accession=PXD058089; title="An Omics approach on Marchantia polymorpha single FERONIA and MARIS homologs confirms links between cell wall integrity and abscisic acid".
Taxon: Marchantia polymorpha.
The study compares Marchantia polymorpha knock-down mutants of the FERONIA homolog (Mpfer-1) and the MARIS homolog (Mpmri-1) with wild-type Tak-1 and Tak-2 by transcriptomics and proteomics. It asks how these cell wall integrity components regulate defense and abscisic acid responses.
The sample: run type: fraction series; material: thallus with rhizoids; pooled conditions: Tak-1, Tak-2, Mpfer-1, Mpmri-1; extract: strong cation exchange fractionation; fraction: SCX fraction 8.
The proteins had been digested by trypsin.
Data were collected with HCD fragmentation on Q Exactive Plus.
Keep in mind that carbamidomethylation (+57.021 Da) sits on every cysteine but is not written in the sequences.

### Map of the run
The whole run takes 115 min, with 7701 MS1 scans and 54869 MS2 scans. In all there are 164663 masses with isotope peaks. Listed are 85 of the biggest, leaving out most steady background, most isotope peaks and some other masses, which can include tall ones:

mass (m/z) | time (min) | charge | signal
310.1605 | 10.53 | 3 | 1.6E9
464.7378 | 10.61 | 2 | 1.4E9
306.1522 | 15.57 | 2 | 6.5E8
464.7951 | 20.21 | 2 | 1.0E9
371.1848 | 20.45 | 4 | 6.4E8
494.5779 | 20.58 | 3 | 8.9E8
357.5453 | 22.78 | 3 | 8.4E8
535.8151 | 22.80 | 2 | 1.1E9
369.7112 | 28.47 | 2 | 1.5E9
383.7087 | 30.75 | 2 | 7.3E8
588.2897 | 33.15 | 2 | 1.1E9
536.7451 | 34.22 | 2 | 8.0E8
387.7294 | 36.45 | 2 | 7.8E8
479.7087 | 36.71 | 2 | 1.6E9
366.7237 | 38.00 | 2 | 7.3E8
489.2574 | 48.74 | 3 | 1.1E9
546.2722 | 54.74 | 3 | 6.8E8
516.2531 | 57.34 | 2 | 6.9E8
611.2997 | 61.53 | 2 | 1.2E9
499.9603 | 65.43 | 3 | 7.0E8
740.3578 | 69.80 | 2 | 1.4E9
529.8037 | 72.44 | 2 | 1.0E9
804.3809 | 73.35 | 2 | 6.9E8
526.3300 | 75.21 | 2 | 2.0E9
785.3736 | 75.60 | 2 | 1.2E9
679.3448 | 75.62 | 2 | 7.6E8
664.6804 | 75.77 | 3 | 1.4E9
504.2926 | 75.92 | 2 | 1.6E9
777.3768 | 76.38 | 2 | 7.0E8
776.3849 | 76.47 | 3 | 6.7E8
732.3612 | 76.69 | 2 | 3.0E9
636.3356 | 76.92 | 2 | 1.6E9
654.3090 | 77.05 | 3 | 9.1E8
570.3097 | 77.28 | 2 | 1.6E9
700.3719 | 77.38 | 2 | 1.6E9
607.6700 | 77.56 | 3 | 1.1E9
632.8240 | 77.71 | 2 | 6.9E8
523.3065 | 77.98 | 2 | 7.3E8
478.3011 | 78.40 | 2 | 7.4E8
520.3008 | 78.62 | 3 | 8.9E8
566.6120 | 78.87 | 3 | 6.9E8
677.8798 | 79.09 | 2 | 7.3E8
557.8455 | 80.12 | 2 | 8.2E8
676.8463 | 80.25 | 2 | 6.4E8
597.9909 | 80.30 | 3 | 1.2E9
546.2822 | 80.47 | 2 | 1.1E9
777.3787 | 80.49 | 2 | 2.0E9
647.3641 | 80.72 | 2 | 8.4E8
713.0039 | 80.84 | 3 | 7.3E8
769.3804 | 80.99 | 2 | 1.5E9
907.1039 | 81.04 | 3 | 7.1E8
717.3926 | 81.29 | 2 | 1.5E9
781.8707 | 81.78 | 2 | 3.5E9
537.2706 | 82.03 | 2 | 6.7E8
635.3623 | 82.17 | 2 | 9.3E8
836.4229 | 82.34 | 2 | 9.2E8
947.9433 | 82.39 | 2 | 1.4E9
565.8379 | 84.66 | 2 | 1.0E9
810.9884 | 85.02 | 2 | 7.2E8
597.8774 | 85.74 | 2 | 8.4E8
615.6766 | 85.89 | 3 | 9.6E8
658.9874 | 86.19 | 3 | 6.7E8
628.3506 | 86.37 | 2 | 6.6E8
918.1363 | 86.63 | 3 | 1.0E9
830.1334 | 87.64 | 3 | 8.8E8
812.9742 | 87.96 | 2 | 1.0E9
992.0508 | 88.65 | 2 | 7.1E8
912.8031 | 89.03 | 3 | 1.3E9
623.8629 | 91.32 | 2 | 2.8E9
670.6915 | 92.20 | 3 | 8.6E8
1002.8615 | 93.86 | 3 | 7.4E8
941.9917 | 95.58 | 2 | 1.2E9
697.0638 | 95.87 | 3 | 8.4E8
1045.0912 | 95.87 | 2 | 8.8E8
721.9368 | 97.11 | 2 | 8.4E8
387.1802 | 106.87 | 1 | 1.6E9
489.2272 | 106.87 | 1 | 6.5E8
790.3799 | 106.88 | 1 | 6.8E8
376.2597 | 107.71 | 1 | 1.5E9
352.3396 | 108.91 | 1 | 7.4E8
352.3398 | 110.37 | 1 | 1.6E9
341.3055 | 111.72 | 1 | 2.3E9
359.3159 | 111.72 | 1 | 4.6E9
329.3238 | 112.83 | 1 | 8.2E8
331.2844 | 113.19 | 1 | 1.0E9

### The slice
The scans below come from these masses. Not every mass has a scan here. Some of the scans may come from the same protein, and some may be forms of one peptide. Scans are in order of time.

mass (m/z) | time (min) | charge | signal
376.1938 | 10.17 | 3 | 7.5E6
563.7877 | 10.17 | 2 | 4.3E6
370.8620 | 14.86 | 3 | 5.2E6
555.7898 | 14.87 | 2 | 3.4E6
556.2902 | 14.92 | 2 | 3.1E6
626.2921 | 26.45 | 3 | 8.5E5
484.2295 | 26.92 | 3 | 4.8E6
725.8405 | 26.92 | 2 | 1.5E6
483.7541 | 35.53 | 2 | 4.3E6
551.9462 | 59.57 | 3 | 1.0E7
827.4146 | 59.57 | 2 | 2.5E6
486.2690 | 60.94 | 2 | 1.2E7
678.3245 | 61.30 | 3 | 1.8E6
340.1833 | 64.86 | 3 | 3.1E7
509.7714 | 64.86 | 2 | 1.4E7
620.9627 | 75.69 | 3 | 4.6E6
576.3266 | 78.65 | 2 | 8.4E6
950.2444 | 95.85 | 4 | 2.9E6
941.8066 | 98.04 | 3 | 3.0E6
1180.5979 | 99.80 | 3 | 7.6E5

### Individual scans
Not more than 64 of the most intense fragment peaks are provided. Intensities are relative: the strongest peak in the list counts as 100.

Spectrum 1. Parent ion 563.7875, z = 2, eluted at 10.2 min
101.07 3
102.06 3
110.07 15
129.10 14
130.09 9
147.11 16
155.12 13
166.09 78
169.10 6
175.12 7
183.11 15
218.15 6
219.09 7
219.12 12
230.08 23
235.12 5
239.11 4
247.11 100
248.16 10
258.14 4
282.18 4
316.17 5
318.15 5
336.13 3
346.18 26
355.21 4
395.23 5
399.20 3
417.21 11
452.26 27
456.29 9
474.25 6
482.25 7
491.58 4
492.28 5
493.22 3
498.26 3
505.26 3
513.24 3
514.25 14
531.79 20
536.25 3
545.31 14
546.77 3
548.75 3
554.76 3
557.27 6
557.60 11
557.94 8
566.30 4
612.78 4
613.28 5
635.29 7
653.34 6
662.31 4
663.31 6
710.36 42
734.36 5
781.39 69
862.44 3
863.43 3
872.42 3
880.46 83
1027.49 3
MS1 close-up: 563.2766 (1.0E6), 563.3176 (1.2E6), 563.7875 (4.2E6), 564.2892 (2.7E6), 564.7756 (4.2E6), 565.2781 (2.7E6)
Peak annotations:
147.11,y1
218.15,y2
355.21,y3
452.26,y4
566.30,y5
653.34,y6
710.36,y7
781.39,y8
880.46,y9
514.25,y10²⁺
247.11,b2
346.18,b3
417.21,b4
129.10,y1-H2O
130.09,y1-NH3
863.43,y9-NH3
482.25,y10-CH4SO²⁺
183.11,b2-CH4SO
282.18,b3-CH4SO
399.20,b4-H2O
219.12,a2
531.79,prec-CH4SO²⁺
235.12,PH internal
318.15,M[Oxidation]VA internal
110.07,immonium H
Peptide candidates:
1. VM[Oxidation]VAGSNPHAK - 99%
Protein: Galactose oxidase-like Early set domain-containing protein (AXG93_4804s1150, A0A176VMA7)

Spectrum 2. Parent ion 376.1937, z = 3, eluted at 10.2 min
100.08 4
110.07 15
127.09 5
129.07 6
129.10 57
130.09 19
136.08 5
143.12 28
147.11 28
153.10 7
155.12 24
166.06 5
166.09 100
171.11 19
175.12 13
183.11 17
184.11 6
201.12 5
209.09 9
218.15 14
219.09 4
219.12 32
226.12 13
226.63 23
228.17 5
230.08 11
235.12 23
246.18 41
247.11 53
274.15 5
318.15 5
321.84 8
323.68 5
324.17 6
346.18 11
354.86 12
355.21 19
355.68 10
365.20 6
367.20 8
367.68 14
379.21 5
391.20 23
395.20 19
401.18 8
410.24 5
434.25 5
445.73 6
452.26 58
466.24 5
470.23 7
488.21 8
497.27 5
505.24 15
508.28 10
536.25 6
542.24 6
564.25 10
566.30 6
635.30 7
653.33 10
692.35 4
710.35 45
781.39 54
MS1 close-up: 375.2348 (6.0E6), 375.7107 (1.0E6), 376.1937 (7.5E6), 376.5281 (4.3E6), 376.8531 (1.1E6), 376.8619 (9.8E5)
Same neutral mass as scan 1, in a different charge state and at about the same time. Shared peaks include that scan's y1, y2, y3, y4, y5, y6, y7 and y8.
Peak annotations:
147.11,y1
218.15,y2
355.21,y3
452.26,y4
226.63,y4²⁺
566.30,y5
653.33,y6
710.35,y7
355.68,y7²⁺
781.39,y8
391.20,y8²⁺
247.11,b2
346.18,b3
129.10,y1-H2O
130.09,y1-NH3
201.12,y2-NH3
434.25,y4-H2O
692.35,y7-H2O
183.11,b2-CH4SO
410.24,b5-CH4SO
497.27,b6-CH4SO
219.12,a2
354.86,prec-CH4SO³⁺
129.07,AG internal
143.12,VA-CO internal
171.11,VA internal
235.12,PH internal
318.15,M[Oxidation]VA internal
110.07,immonium H
Peptide candidates:
1. VM[Oxidation]VAGSNPHAK - 99%
Protein: Galactose oxidase-like Early set domain-containing protein (AXG93_4804s1150, A0A176VMA7)

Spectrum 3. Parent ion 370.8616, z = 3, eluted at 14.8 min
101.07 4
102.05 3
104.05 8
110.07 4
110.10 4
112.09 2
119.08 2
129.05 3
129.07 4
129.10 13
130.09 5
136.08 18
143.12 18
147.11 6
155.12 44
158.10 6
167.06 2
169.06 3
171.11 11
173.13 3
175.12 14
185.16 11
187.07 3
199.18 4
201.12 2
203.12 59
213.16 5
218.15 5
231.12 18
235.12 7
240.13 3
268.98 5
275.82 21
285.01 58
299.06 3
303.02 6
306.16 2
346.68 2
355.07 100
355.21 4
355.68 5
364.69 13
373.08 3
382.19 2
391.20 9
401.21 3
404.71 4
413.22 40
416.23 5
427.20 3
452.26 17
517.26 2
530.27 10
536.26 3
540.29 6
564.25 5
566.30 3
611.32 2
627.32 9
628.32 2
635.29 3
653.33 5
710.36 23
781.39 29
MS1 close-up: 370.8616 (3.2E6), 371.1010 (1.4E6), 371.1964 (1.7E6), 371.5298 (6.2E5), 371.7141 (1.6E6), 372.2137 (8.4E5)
Relative to scan 2, this peptide measures about 16.00 Da lighter. Recurring here: that scan's y3, y4, y5, y6, y7, y7²⁺, y8 and y8²⁺. Moved by the same mass: that scan's b2 to 231.12.
Peak annotations:
147.11,y1
218.15,y2
355.21,y3
452.26,y4
566.30,y5
653.33,y6
710.36,y7
355.68,y7²⁺
781.39,y8
391.20,y8²⁺
231.12,b2
129.10,y1-H2O
130.09,y1-NH3
201.12,y2-NH3
346.68,y7-H2O²⁺
382.19,y8-H2O²⁺
203.12,a2
306.16,PHA internal
104.05,immonium M
110.07,immonium H
Peptide candidates:
1. VMVAGSNPHAK - 99%
Protein: Galactose oxidase-like Early set domain-containing protein (AXG93_4804s1150, A0A176VMA7)

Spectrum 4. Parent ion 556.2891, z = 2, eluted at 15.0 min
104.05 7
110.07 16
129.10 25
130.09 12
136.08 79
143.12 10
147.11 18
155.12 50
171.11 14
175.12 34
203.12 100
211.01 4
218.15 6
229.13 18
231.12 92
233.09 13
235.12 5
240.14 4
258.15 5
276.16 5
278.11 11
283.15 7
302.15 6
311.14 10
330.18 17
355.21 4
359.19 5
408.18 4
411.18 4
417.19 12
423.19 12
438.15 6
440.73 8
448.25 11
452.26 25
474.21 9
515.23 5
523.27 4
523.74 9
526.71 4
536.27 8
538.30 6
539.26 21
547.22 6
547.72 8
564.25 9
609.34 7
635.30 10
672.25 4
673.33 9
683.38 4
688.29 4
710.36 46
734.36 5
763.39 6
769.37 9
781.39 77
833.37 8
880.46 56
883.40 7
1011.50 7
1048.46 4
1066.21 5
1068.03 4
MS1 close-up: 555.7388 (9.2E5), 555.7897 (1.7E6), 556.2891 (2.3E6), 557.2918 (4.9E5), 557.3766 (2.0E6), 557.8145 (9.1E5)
Peak annotations:
147.11,y1
218.15,y2
355.21,y3
452.26,y4
710.36,y7
781.39,y8
880.46,y9
440.73,y9²⁺
1011.50,y10
231.12,b2
330.18,b3
129.10,y1-H2O
130.09,y1-NH3
763.39,y8-H2O
203.12,a2
143.12,VA-CO internal
171.11,VA internal
235.12,PH internal
302.15,MVA internal
104.05,immonium M
110.07,immonium H
Peptide candidates:
1. VMVAGSNPHAK with an M+1 precursor - 99%
Protein: Galactose oxidase-like Early set domain-containing protein (AXG93_4804s1150, A0A176VMA7)

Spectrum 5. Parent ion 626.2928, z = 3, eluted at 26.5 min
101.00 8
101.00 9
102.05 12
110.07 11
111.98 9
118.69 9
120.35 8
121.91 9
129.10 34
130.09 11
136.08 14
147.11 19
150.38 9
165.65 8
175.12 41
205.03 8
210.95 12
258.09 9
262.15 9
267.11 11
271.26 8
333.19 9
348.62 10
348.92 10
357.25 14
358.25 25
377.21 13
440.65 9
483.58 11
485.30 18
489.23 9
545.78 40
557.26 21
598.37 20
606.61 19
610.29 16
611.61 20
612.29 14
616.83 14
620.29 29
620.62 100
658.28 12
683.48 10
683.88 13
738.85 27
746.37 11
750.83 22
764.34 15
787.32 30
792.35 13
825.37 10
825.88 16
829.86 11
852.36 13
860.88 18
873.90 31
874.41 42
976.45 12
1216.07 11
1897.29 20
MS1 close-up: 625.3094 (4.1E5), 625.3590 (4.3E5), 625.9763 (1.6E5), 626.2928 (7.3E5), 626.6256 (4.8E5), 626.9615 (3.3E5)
Peak annotations:
175.12,y1
377.21,y3
764.34,y6
489.23,y8²⁺
545.78,y9²⁺
610.29,y10²⁺
738.85,y12²⁺
860.88,y14²⁺
658.28,b5
787.32,b6
557.26,b9²⁺
750.83,b12²⁺
852.36,y14-NH3²⁺
792.35,b13-H2O²⁺
620.62,prec-NH3³⁺
102.05,immonium E
Peptide candidates:
1. RDEQEEIGREEETTR - 99%
Protein: PGG domain-containing protein (AXG93_3986s1160, A0A176VS49)

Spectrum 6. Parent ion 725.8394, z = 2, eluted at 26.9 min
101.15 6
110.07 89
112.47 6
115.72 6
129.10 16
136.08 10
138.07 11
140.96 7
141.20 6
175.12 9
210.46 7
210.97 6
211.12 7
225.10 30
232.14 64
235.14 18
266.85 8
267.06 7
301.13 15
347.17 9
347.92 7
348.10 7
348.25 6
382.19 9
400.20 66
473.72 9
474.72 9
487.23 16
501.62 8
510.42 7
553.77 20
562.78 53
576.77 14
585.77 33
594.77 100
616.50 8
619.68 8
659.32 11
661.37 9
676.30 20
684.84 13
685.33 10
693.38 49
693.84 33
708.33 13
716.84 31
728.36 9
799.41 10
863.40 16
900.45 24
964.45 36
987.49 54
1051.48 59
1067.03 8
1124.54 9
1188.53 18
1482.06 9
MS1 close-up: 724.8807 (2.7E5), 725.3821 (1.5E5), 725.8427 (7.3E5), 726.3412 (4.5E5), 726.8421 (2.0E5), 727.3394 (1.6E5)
Peak annotations:
175.12,y1
232.14,y2
347.17,y3
863.40,y8
964.45,y9
1051.48,y10
1188.53,y11
594.77,y11²⁺
676.30,y12²⁺
400.20,b3
487.23,b4
659.32,b6
799.41,y8-CH4SO
900.45,y9-CH4SO
473.72,y9-H2O²⁺
987.49,y10-CH4SO
1124.54,y11-CH4SO
562.78,y11-CH4SO²⁺
585.77,y11-H2O²⁺
382.19,b3-H2O
235.14,a2
693.84,prec-CH4SO²⁺
716.84,prec-H2O²⁺
225.10,HS internal
301.13,YH internal
110.07,immonium H
136.08,immonium Y
Peptide candidates:
1. VYHSTANLM[Oxidation]ADGR - 99%
Protein: Galactose oxidase-like Early set domain-containing protein (AXG93_4804s1150, A0A176VMA7)

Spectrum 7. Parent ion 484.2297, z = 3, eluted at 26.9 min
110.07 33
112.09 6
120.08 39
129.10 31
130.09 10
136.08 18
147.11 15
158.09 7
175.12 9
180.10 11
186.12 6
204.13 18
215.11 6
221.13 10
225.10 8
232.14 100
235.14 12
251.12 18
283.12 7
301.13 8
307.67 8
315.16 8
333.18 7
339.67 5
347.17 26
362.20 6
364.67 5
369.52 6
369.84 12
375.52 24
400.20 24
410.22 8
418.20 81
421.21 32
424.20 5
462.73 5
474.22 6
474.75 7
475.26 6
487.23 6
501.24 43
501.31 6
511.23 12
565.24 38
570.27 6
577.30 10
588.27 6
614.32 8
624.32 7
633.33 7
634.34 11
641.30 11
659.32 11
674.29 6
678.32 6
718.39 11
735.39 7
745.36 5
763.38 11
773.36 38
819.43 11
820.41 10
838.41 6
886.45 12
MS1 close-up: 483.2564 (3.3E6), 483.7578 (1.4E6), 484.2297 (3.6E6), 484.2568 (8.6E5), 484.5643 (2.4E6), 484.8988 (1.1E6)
Same neutral mass as scan 6, at another charge and at about the same time. The peaks in common include that scan's b3, b4, b6, y1, y2 and y3.
Peak annotations:
175.12,y1
232.14,y2
347.17,y3
418.20,y4
565.24,y5
283.12,y5²⁺
678.32,y6
339.67,y6²⁺
400.20,b3
487.23,b4
588.27,b5
659.32,b6
773.36,b7
886.45,b8
158.09,y1-NH3
215.11,y2-NH3
501.24,y5-CH4SO
251.12,y5-CH4SO²⁺
614.32,y6-CH4SO
307.67,y6-CH4SO²⁺
570.27,b5-H2O
641.30,b6-H2O
235.14,a2
745.36,a7
225.10,HS internal
301.13,YH internal
110.07,immonium H
112.09,immonium R-NH3
136.08,immonium Y
Peptide candidates:
1. VYHSTANLM[Oxidation]ADGR - 99%
Protein: Galactose oxidase-like Early set domain-containing protein (AXG93_4804s1150, A0A176VMA7)

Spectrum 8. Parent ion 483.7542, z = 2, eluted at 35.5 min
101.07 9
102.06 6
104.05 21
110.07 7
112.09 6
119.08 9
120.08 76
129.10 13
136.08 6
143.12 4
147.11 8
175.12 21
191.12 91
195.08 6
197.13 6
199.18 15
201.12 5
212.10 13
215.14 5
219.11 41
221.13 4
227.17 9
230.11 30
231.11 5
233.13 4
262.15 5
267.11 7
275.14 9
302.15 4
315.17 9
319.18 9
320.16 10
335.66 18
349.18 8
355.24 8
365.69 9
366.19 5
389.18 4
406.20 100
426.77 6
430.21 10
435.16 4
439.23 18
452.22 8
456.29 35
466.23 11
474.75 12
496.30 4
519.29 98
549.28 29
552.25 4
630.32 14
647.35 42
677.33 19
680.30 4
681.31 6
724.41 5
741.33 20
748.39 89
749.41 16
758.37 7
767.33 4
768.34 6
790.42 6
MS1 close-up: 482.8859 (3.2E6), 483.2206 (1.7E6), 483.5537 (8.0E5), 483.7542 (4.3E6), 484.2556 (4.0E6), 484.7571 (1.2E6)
Peak annotations:
175.12,y1
262.15,y2
349.18,y3
406.20,y4
519.29,y5
647.35,y6
748.39,y7
219.11,b2
320.16,b3
389.18,y4-NH3
630.32,y6-NH3
315.17,y6-H2O²⁺
365.69,y7-H2O²⁺
366.19,y7-NH3²⁺
439.23,y8-H2O²⁺
302.15,b3-H2O
430.21,b4-H2O
191.12,a2
474.75,prec-H2O²⁺
212.10,TQ-H2O internal
230.11,TQ internal
101.07,immonium Q
112.09,immonium R-NH3
120.08,immonium F
Peptide candidates:
1. AFTQLGSSR - 99%
Protein: Pectin acetylesterase (AXG93_704s1000, A0A176VIJ7)
Likely interfering peptide: EHGEVGASMPYNR, 3+, precursor 482.89. Ions: b2 267.11, y3 452.22, y4 549.28, b7 680.30, b8 767.33

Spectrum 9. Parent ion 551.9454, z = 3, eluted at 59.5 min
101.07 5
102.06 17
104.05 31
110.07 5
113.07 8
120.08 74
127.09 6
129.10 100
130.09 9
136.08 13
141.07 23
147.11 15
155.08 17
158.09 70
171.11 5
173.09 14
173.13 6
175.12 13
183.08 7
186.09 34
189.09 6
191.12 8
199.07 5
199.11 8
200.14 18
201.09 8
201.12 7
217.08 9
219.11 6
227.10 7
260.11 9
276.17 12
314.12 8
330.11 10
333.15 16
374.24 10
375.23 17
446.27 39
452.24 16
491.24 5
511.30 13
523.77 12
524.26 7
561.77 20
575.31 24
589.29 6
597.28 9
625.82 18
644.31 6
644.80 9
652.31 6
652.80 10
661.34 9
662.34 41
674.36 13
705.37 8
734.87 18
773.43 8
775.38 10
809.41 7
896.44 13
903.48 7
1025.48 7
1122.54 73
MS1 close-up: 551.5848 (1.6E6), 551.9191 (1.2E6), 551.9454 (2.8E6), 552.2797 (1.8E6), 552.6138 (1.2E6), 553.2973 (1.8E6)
Peak annotations:
175.12,y1
276.17,y2
375.23,y3
446.27,y4
575.31,y5
662.34,y6
809.41,y7
896.44,y8
1025.48,y9
1122.54,y10
561.77,y10²⁺
625.82,y11²⁺
661.34,y12²⁺
734.87,y13²⁺
186.09,b2
333.15,b3
158.09,a2
171.11,AV internal
173.13,VT-CO internal
189.09,ES-CO internal
191.12,AF-CO internal
199.07,ES-H2O internal
199.11,PE-CO internal
200.14,AK internal
201.12,VT internal
217.08,ES internal
219.11,AF internal
227.10,PE internal
102.06,immonium E
120.08,immonium F
Peptide candidates:
1. NAFAKPESFSEAVTR - 99%
Protein: PRA1 family protein (AXG93_1864s1050, A0A176WP95)
Likely interfering peptide: EAMQM[Oxidation]GSEVYHNLK, 3+, precursor 551.58. Ions: y1 147.11, b2 201.09, y3 374.24, y4 511.30, y5 674.36, y6 773.43

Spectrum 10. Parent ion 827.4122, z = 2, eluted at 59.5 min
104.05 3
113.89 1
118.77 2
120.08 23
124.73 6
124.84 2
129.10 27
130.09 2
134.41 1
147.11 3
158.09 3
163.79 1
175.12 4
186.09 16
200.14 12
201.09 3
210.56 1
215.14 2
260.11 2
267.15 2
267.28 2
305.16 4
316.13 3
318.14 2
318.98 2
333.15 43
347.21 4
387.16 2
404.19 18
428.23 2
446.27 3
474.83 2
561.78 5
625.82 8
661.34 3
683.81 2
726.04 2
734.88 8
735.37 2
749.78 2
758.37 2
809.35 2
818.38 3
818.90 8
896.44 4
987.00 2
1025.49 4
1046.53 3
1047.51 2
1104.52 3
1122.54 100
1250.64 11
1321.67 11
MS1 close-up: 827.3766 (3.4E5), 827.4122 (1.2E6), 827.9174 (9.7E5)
The same neutral mass as scan 9, in a different charge state and at about the same time. Shared peaks include scan 9's y4, y8, y9, y10, y10²⁺, y11²⁺, y12²⁺ and y13²⁺.
Peak annotations:
175.12,y1
446.27,y4
896.44,y8
1025.49,y9
1122.54,y10
561.78,y10²⁺
1250.64,y11
625.82,y11²⁺
1321.67,y12
661.34,y12²⁺
734.88,y13²⁺
186.09,b2
333.15,b3
404.19,b4
316.13,b3-NH3
387.16,b4-NH3
158.09,a2
305.16,a3
818.90,prec-NH3²⁺
200.14,AK internal
201.09,EA internal
347.21,FAK internal
120.08,immonium F
Peptide candidates:
1. NAFAKPESFSEAVTR - 99%
Protein: PRA1 family protein (AXG93_1864s1050, A0A176WP95)

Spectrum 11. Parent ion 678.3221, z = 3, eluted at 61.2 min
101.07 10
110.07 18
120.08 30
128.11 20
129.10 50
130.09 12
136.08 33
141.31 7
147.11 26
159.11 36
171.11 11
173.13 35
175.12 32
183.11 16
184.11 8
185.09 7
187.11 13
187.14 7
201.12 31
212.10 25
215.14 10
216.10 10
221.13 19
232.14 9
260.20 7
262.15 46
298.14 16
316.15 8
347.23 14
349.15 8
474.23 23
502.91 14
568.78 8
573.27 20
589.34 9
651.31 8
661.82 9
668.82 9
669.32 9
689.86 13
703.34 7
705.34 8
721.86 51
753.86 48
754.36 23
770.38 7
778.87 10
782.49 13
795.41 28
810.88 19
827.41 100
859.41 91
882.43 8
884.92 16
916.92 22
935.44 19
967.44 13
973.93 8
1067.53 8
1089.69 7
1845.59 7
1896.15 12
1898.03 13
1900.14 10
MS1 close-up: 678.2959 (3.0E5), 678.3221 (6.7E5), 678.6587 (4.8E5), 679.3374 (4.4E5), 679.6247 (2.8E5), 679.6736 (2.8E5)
Peak annotations:
175.12,y1
568.78,y9²⁺
661.82,y10²⁺
705.34,y11²⁺
753.86,y12²⁺
810.88,y13²⁺
859.41,y14²⁺
573.27,y14³⁺
916.92,y15²⁺
967.44,y16²⁺
201.12,b2
316.15,b3
721.86,y12-CH4SO²⁺
827.41,y14-CH4SO²⁺
884.92,y15-CH4SO²⁺
935.44,y16-CH4SO²⁺
183.11,b2-H2O
298.14,b3-H2O
173.13,a2
Peptide candidates:
1. VTDPNPSWAM[Oxidation]ETM[Oxidation]PLRR - 99%
Protein: Galactose oxidase-like Early set domain-containing protein (AXG93_4804s1150, A0A176VMA7)

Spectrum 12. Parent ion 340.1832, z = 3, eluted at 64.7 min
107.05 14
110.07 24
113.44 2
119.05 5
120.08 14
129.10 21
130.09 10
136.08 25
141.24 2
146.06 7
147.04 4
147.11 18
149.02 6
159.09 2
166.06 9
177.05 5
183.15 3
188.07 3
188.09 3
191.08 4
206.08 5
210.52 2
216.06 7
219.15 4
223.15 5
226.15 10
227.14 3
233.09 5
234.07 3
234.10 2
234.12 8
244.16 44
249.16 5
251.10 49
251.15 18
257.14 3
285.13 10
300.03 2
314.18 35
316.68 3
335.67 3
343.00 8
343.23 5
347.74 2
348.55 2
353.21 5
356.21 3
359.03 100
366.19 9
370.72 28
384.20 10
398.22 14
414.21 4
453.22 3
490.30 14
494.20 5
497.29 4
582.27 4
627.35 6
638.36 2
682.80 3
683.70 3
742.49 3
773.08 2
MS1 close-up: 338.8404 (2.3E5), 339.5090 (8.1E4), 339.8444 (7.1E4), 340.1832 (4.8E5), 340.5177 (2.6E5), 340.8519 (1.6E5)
Peak annotations:
147.11,y1
244.16,y2
343.23,y3
490.30,y4
627.35,y5
314.18,y5²⁺
370.72,y6²⁺
129.10,y1-H2O
130.09,y1-NH3
226.15,y2-H2O
227.14,y2-NH3
251.10,a2
223.15,LH-CO internal
251.15,LH internal
257.14,HF-CO internal
285.13,HF internal
384.20,HFV internal
398.22,LHF internal
414.21,YLH internal
497.29,LHFV internal
110.07,immonium H
120.08,immonium F
136.08,immonium Y
Peptide candidates:
1. DYLHFVPK - 99%
Protein: Small ribosomal subunit protein uS17 N-terminal domain-containing protein (AXG93_4003s1220, A0A176W922)

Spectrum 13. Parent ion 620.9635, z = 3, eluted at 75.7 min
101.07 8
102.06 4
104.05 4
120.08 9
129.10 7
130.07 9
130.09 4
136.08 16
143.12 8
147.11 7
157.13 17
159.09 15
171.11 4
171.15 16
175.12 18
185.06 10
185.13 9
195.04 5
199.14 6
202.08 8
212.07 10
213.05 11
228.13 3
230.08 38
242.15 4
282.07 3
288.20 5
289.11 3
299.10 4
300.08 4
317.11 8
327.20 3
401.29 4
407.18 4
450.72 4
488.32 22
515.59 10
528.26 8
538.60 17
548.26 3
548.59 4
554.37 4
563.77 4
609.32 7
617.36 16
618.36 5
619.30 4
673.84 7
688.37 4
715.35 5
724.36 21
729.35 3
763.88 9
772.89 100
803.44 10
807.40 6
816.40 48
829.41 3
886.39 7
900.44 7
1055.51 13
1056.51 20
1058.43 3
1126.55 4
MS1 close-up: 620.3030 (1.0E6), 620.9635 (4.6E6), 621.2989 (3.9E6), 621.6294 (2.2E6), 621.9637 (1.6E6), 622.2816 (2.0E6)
Peak annotations:
175.12,y1
288.20,y2
401.29,y3
488.32,y4
617.36,y5
803.44,y6
609.32,y9²⁺
673.84,y10²⁺
724.36,y11²⁺
772.89,y12²⁺
515.59,y12³⁺
816.40,y13²⁺
230.08,b2
317.11,b3
1058.43,b9
715.35,y11-H2O²⁺
763.88,y12-H2O²⁺
807.40,y13-H2O²⁺
212.07,b2-H2O
213.05,b2-NH3
299.10,b3-H2O
300.08,b3-NH3
202.08,a2
289.11,a3
102.06,immonium E
159.09,immonium W
Peptide candidates:
1. DNSPTEREEWESIIR - 99%
Protein: PGG domain-containing protein (AXG93_3986s1160, A0A176VS49)

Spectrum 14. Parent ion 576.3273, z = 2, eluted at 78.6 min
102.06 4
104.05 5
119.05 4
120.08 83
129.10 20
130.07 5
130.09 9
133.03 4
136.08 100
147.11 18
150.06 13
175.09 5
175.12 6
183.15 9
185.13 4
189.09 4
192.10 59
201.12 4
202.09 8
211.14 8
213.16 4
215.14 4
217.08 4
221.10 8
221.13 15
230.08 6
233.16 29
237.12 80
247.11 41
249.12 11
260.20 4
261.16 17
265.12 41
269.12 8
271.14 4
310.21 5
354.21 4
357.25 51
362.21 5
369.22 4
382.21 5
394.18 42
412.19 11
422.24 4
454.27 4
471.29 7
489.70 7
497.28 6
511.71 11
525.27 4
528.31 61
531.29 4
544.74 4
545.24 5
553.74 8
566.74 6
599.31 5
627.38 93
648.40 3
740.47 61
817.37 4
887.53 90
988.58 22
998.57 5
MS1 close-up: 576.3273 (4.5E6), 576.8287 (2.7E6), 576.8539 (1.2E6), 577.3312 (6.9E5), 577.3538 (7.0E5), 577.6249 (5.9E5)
Peak annotations:
147.11,y1
260.20,y2
357.25,y3
471.29,y4
528.31,y5
627.38,y6
740.47,y7
887.53,y8
988.58,y9
265.12,b2
412.19,b3
525.27,b4
129.10,y1-H2O
130.09,y1-NH3
454.27,y4-NH3
247.11,b2-H2O
394.18,b3-H2O
237.12,a2
497.28,a4
183.15,PI-CO internal
211.14,PI internal
213.16,LV internal
221.13,TF-CO internal
233.16,FL-CO internal
249.12,TF internal
261.16,FL internal
269.12,GNP internal
271.14,VGN internal
362.21,TFL internal
382.21,GNPI internal
120.08,immonium F
136.08,immonium Y
Peptide candidates:
1. YTFLVGNPIK - 99%
Protein: Galactose oxidase-like Early set domain-containing protein (AXG93_4804s1150, A0A176VMA7)

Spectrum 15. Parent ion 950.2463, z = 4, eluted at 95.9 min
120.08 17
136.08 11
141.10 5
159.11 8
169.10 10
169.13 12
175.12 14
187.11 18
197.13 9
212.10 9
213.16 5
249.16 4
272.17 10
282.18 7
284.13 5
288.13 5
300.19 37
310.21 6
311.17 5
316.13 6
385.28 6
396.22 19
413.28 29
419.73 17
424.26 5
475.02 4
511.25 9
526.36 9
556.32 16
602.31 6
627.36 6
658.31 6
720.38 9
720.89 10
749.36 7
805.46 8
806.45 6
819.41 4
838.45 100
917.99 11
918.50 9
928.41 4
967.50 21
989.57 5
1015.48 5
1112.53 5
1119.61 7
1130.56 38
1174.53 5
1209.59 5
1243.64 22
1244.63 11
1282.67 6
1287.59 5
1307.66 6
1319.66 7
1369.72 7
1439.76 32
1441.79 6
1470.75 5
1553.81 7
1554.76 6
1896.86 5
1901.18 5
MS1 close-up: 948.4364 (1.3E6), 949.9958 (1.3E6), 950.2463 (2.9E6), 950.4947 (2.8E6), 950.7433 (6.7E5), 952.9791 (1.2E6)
Peak annotations:
175.12,y1
556.32,y5
627.36,y6
838.45,y8
419.73,y8²⁺
967.50,y9
1130.56,y10
1243.64,y11
1439.76,y13
1553.81,y14
917.99,y17²⁺
187.11,b2
300.19,b3
413.28,b4
526.36,b5
169.10,b2-H2O
282.18,b3-H2O
159.11,a2
385.28,a4
169.13,PV-CO internal
197.13,PV internal
212.10,NP internal
213.16,VL internal
284.13,DPA internal
310.21,PVL internal
311.17,NPV internal
396.22,PALN internal
424.26,LNPV internal
602.31,PVLYE internal
120.08,immonium F
136.08,immonium Y
Peptide candidates:
1. SVLIINGAQAGAQGFSNAFDPALNPVLYEPNAPQGVR with an M+2 precursor - 80%
2. SVLIIN[Deamidated]GAQAGAQGFSNAFDPALNPVLYEPNAPQGVR with an M+1 precursor - 10%
3. anything else - 10%
A deamidated peptide is hard to tell from a heavier isotope of the unmodified one.
Protein: Galactose oxidase-like Early set domain-containing protein (AXG93_4804s1150, A0A176VMA7)

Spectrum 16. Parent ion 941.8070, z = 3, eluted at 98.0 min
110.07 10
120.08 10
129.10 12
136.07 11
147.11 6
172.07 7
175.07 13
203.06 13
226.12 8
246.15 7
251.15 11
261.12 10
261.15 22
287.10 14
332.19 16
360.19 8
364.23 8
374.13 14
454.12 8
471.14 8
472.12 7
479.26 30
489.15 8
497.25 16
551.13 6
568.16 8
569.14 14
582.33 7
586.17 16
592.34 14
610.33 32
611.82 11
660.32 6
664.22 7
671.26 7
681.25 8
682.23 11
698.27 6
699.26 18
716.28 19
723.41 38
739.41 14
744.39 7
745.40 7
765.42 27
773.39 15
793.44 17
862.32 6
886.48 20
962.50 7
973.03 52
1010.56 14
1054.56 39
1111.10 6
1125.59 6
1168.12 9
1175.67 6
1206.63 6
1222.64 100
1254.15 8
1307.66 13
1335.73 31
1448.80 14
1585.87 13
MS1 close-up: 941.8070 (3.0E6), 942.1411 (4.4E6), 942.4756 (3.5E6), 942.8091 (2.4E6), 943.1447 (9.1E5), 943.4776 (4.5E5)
Peak annotations:
147.11,y1
261.15,y2
332.19,y3
479.26,y4
592.34,y5
739.41,y6
1010.56,y9
1125.59,y10
1222.64,y11
611.82,y11²⁺
1335.73,y12
1448.80,y13
1585.87,y14
793.44,y14²⁺
973.03,y17²⁺
1054.56,y18²⁺
1111.10,y19²⁺
1168.12,y20²⁺
1254.15,y22²⁺
203.06,b2
374.13,b4
489.15,b5
716.28,b7
129.10,y1-H2O
471.14,b5-H2O
472.12,b5-NH3
586.17,b6-NH3
698.27,b7-H2O
699.26,b7-NH3
862.32,b8-NH3
175.07,a2
172.07,NG internal
251.15,HL internal
261.12,YP internal
287.10,NGD internal
360.19,PYV internal
364.23,HLL internal
497.25,PYVH internal
610.33,PYVHL internal
723.41,PYVHLL internal
110.07,immonium H
120.08,immonium F
136.07,immonium Y
Peptide candidates:
1. DSNGDNLYPYVHLLPDGTLFIFANK - 99%
Protein: Galactose oxidase-like Early set domain-containing protein (AXG93_4804s1150, A0A176VMA7)

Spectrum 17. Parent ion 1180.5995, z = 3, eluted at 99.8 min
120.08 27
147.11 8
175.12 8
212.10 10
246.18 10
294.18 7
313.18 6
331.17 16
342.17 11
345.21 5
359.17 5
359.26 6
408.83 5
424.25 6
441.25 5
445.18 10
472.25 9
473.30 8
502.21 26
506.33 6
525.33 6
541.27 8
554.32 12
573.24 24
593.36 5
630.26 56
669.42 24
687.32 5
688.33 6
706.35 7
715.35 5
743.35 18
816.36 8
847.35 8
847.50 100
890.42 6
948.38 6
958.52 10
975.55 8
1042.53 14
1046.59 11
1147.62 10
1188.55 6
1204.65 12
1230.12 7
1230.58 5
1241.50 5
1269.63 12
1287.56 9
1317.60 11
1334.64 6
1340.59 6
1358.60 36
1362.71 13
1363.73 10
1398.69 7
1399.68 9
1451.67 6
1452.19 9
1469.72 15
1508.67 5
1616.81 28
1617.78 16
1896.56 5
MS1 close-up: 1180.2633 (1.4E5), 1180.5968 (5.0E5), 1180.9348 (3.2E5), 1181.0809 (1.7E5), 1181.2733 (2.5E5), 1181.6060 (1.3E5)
Peak annotations:
342.17,y3
441.25,y4
554.32,y5
847.50,y8
424.25,y8²⁺
975.55,y9
1046.59,y10
1147.62,y11
1204.65,y12
1362.71,y14
687.32,b6
1287.56,b11
1358.60,b12
958.52,y9-NH3
1340.59,b12-H2O
212.10,PGG internal
294.18,PPV internal
359.17,PGGF internal
472.25,PGGFL internal
593.36,PPVIVS internal
120.08,immonium F
688.33,b6 iso1
Peptide candidates:
1. VPDDLFLDDQEAPGGFLSFLGTGTAQPPVIVSHV with an M+1 precursor - 90%
Protein: PRA1 family protein (AXG93_1864s1050, A0A176WP95)

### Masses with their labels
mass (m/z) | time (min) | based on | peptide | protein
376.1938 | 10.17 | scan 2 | VM[Oxidation]VAGSNPHAK | Galactose oxidase-like Early set domain-containing protein (A0A176VMA7)
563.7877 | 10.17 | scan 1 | VM[Oxidation]VAGSNPHAK | Galactose oxidase-like Early set domain-containing protein (A0A176VMA7)
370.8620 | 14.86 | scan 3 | VMVAGSNPHAK | Galactose oxidase-like Early set domain-containing protein (A0A176VMA7)
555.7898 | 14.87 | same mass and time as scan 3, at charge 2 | VMVAGSNPHAK | Galactose oxidase-like Early set domain-containing protein (A0A176VMA7)
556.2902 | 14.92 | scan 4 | VMVAGSNPHAK with an M+1 precursor | Galactose oxidase-like Early set domain-containing protein (A0A176VMA7)
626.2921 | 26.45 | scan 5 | RDEQEEIGREEETTR | PGG domain-containing protein (A0A176VS49)
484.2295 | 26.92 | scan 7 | VYHSTANLM[Oxidation]ADGR | Galactose oxidase-like Early set domain-containing protein (A0A176VMA7)
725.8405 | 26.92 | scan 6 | VYHSTANLM[Oxidation]ADGR | Galactose oxidase-like Early set domain-containing protein (A0A176VMA7)
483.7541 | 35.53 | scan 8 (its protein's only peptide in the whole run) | AFTQLGSSR | Pectin acetylesterase (A0A176VIJ7) (rests on one peptide)
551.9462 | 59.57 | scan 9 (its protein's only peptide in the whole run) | NAFAKPESFSEAVTR | PRA1 family protein (A0A176WP95) (rests on one peptide)
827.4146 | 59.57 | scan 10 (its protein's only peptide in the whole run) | NAFAKPESFSEAVTR | PRA1 family protein (A0A176WP95) (rests on one peptide)
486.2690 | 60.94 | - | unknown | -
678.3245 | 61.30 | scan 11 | VTDPNPSWAM[Oxidation]ETM[Oxidation]PLRR | Galactose oxidase-like Early set domain-containing protein (A0A176VMA7)
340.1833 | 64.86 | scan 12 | DYLHFVPK | Small ribosomal subunit protein uS17 N-terminal domain-containing protein (A0A176W922)
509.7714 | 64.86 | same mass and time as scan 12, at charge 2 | DYLHFVPK | Small ribosomal subunit protein uS17 N-terminal domain-containing protein (A0A176W922)
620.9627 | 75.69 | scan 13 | DNSPTEREEWESIIR | PGG domain-containing protein (A0A176VS49)
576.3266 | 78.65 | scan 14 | YTFLVGNPIK | Galactose oxidase-like Early set domain-containing protein (A0A176VMA7)
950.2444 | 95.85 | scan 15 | SVLIINGAQAGAQGFSNAFDPALNPVLYEPNAPQGVR with an M+2 precursor (uncertain) | Galactose oxidase-like Early set domain-containing protein (A0A176VMA7)
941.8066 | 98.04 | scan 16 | DSNGDNLYPYVHLLPDGTLFIFANK | Galactose oxidase-like Early set domain-containing protein (A0A176VMA7)
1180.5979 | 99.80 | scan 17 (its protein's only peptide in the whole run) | VPDDLFLDDQEAPGGFLSFLGTGTAQPPVIVSHV with an M+1 precursor | PRA1 family protein (A0A176WP95) (rests on one peptide)

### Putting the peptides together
- Scans 1, 2, 3, 4, 6, 7, 11, 14, 15 and 16: 6 peptides of Galactose oxidase-like Early set domain-containing protein (AXG93_4804s1150, A0A176VMA7). These scans cover residues 222-246, 323-339, 351-387 and 399-432 of its 562 residues.
- Scans 5 and 13: 2 peptides of PGG domain-containing protein (AXG93_3986s1160, A0A176VS49). These scans cover residues 118-147 of its 658 residues.
- Scans 9, 10 and 17: 2 peptides of PRA1 family protein (AXG93_1864s1050, A0A176WP95). These scans cover residues 124-138 and 242-275 of its 275 residues.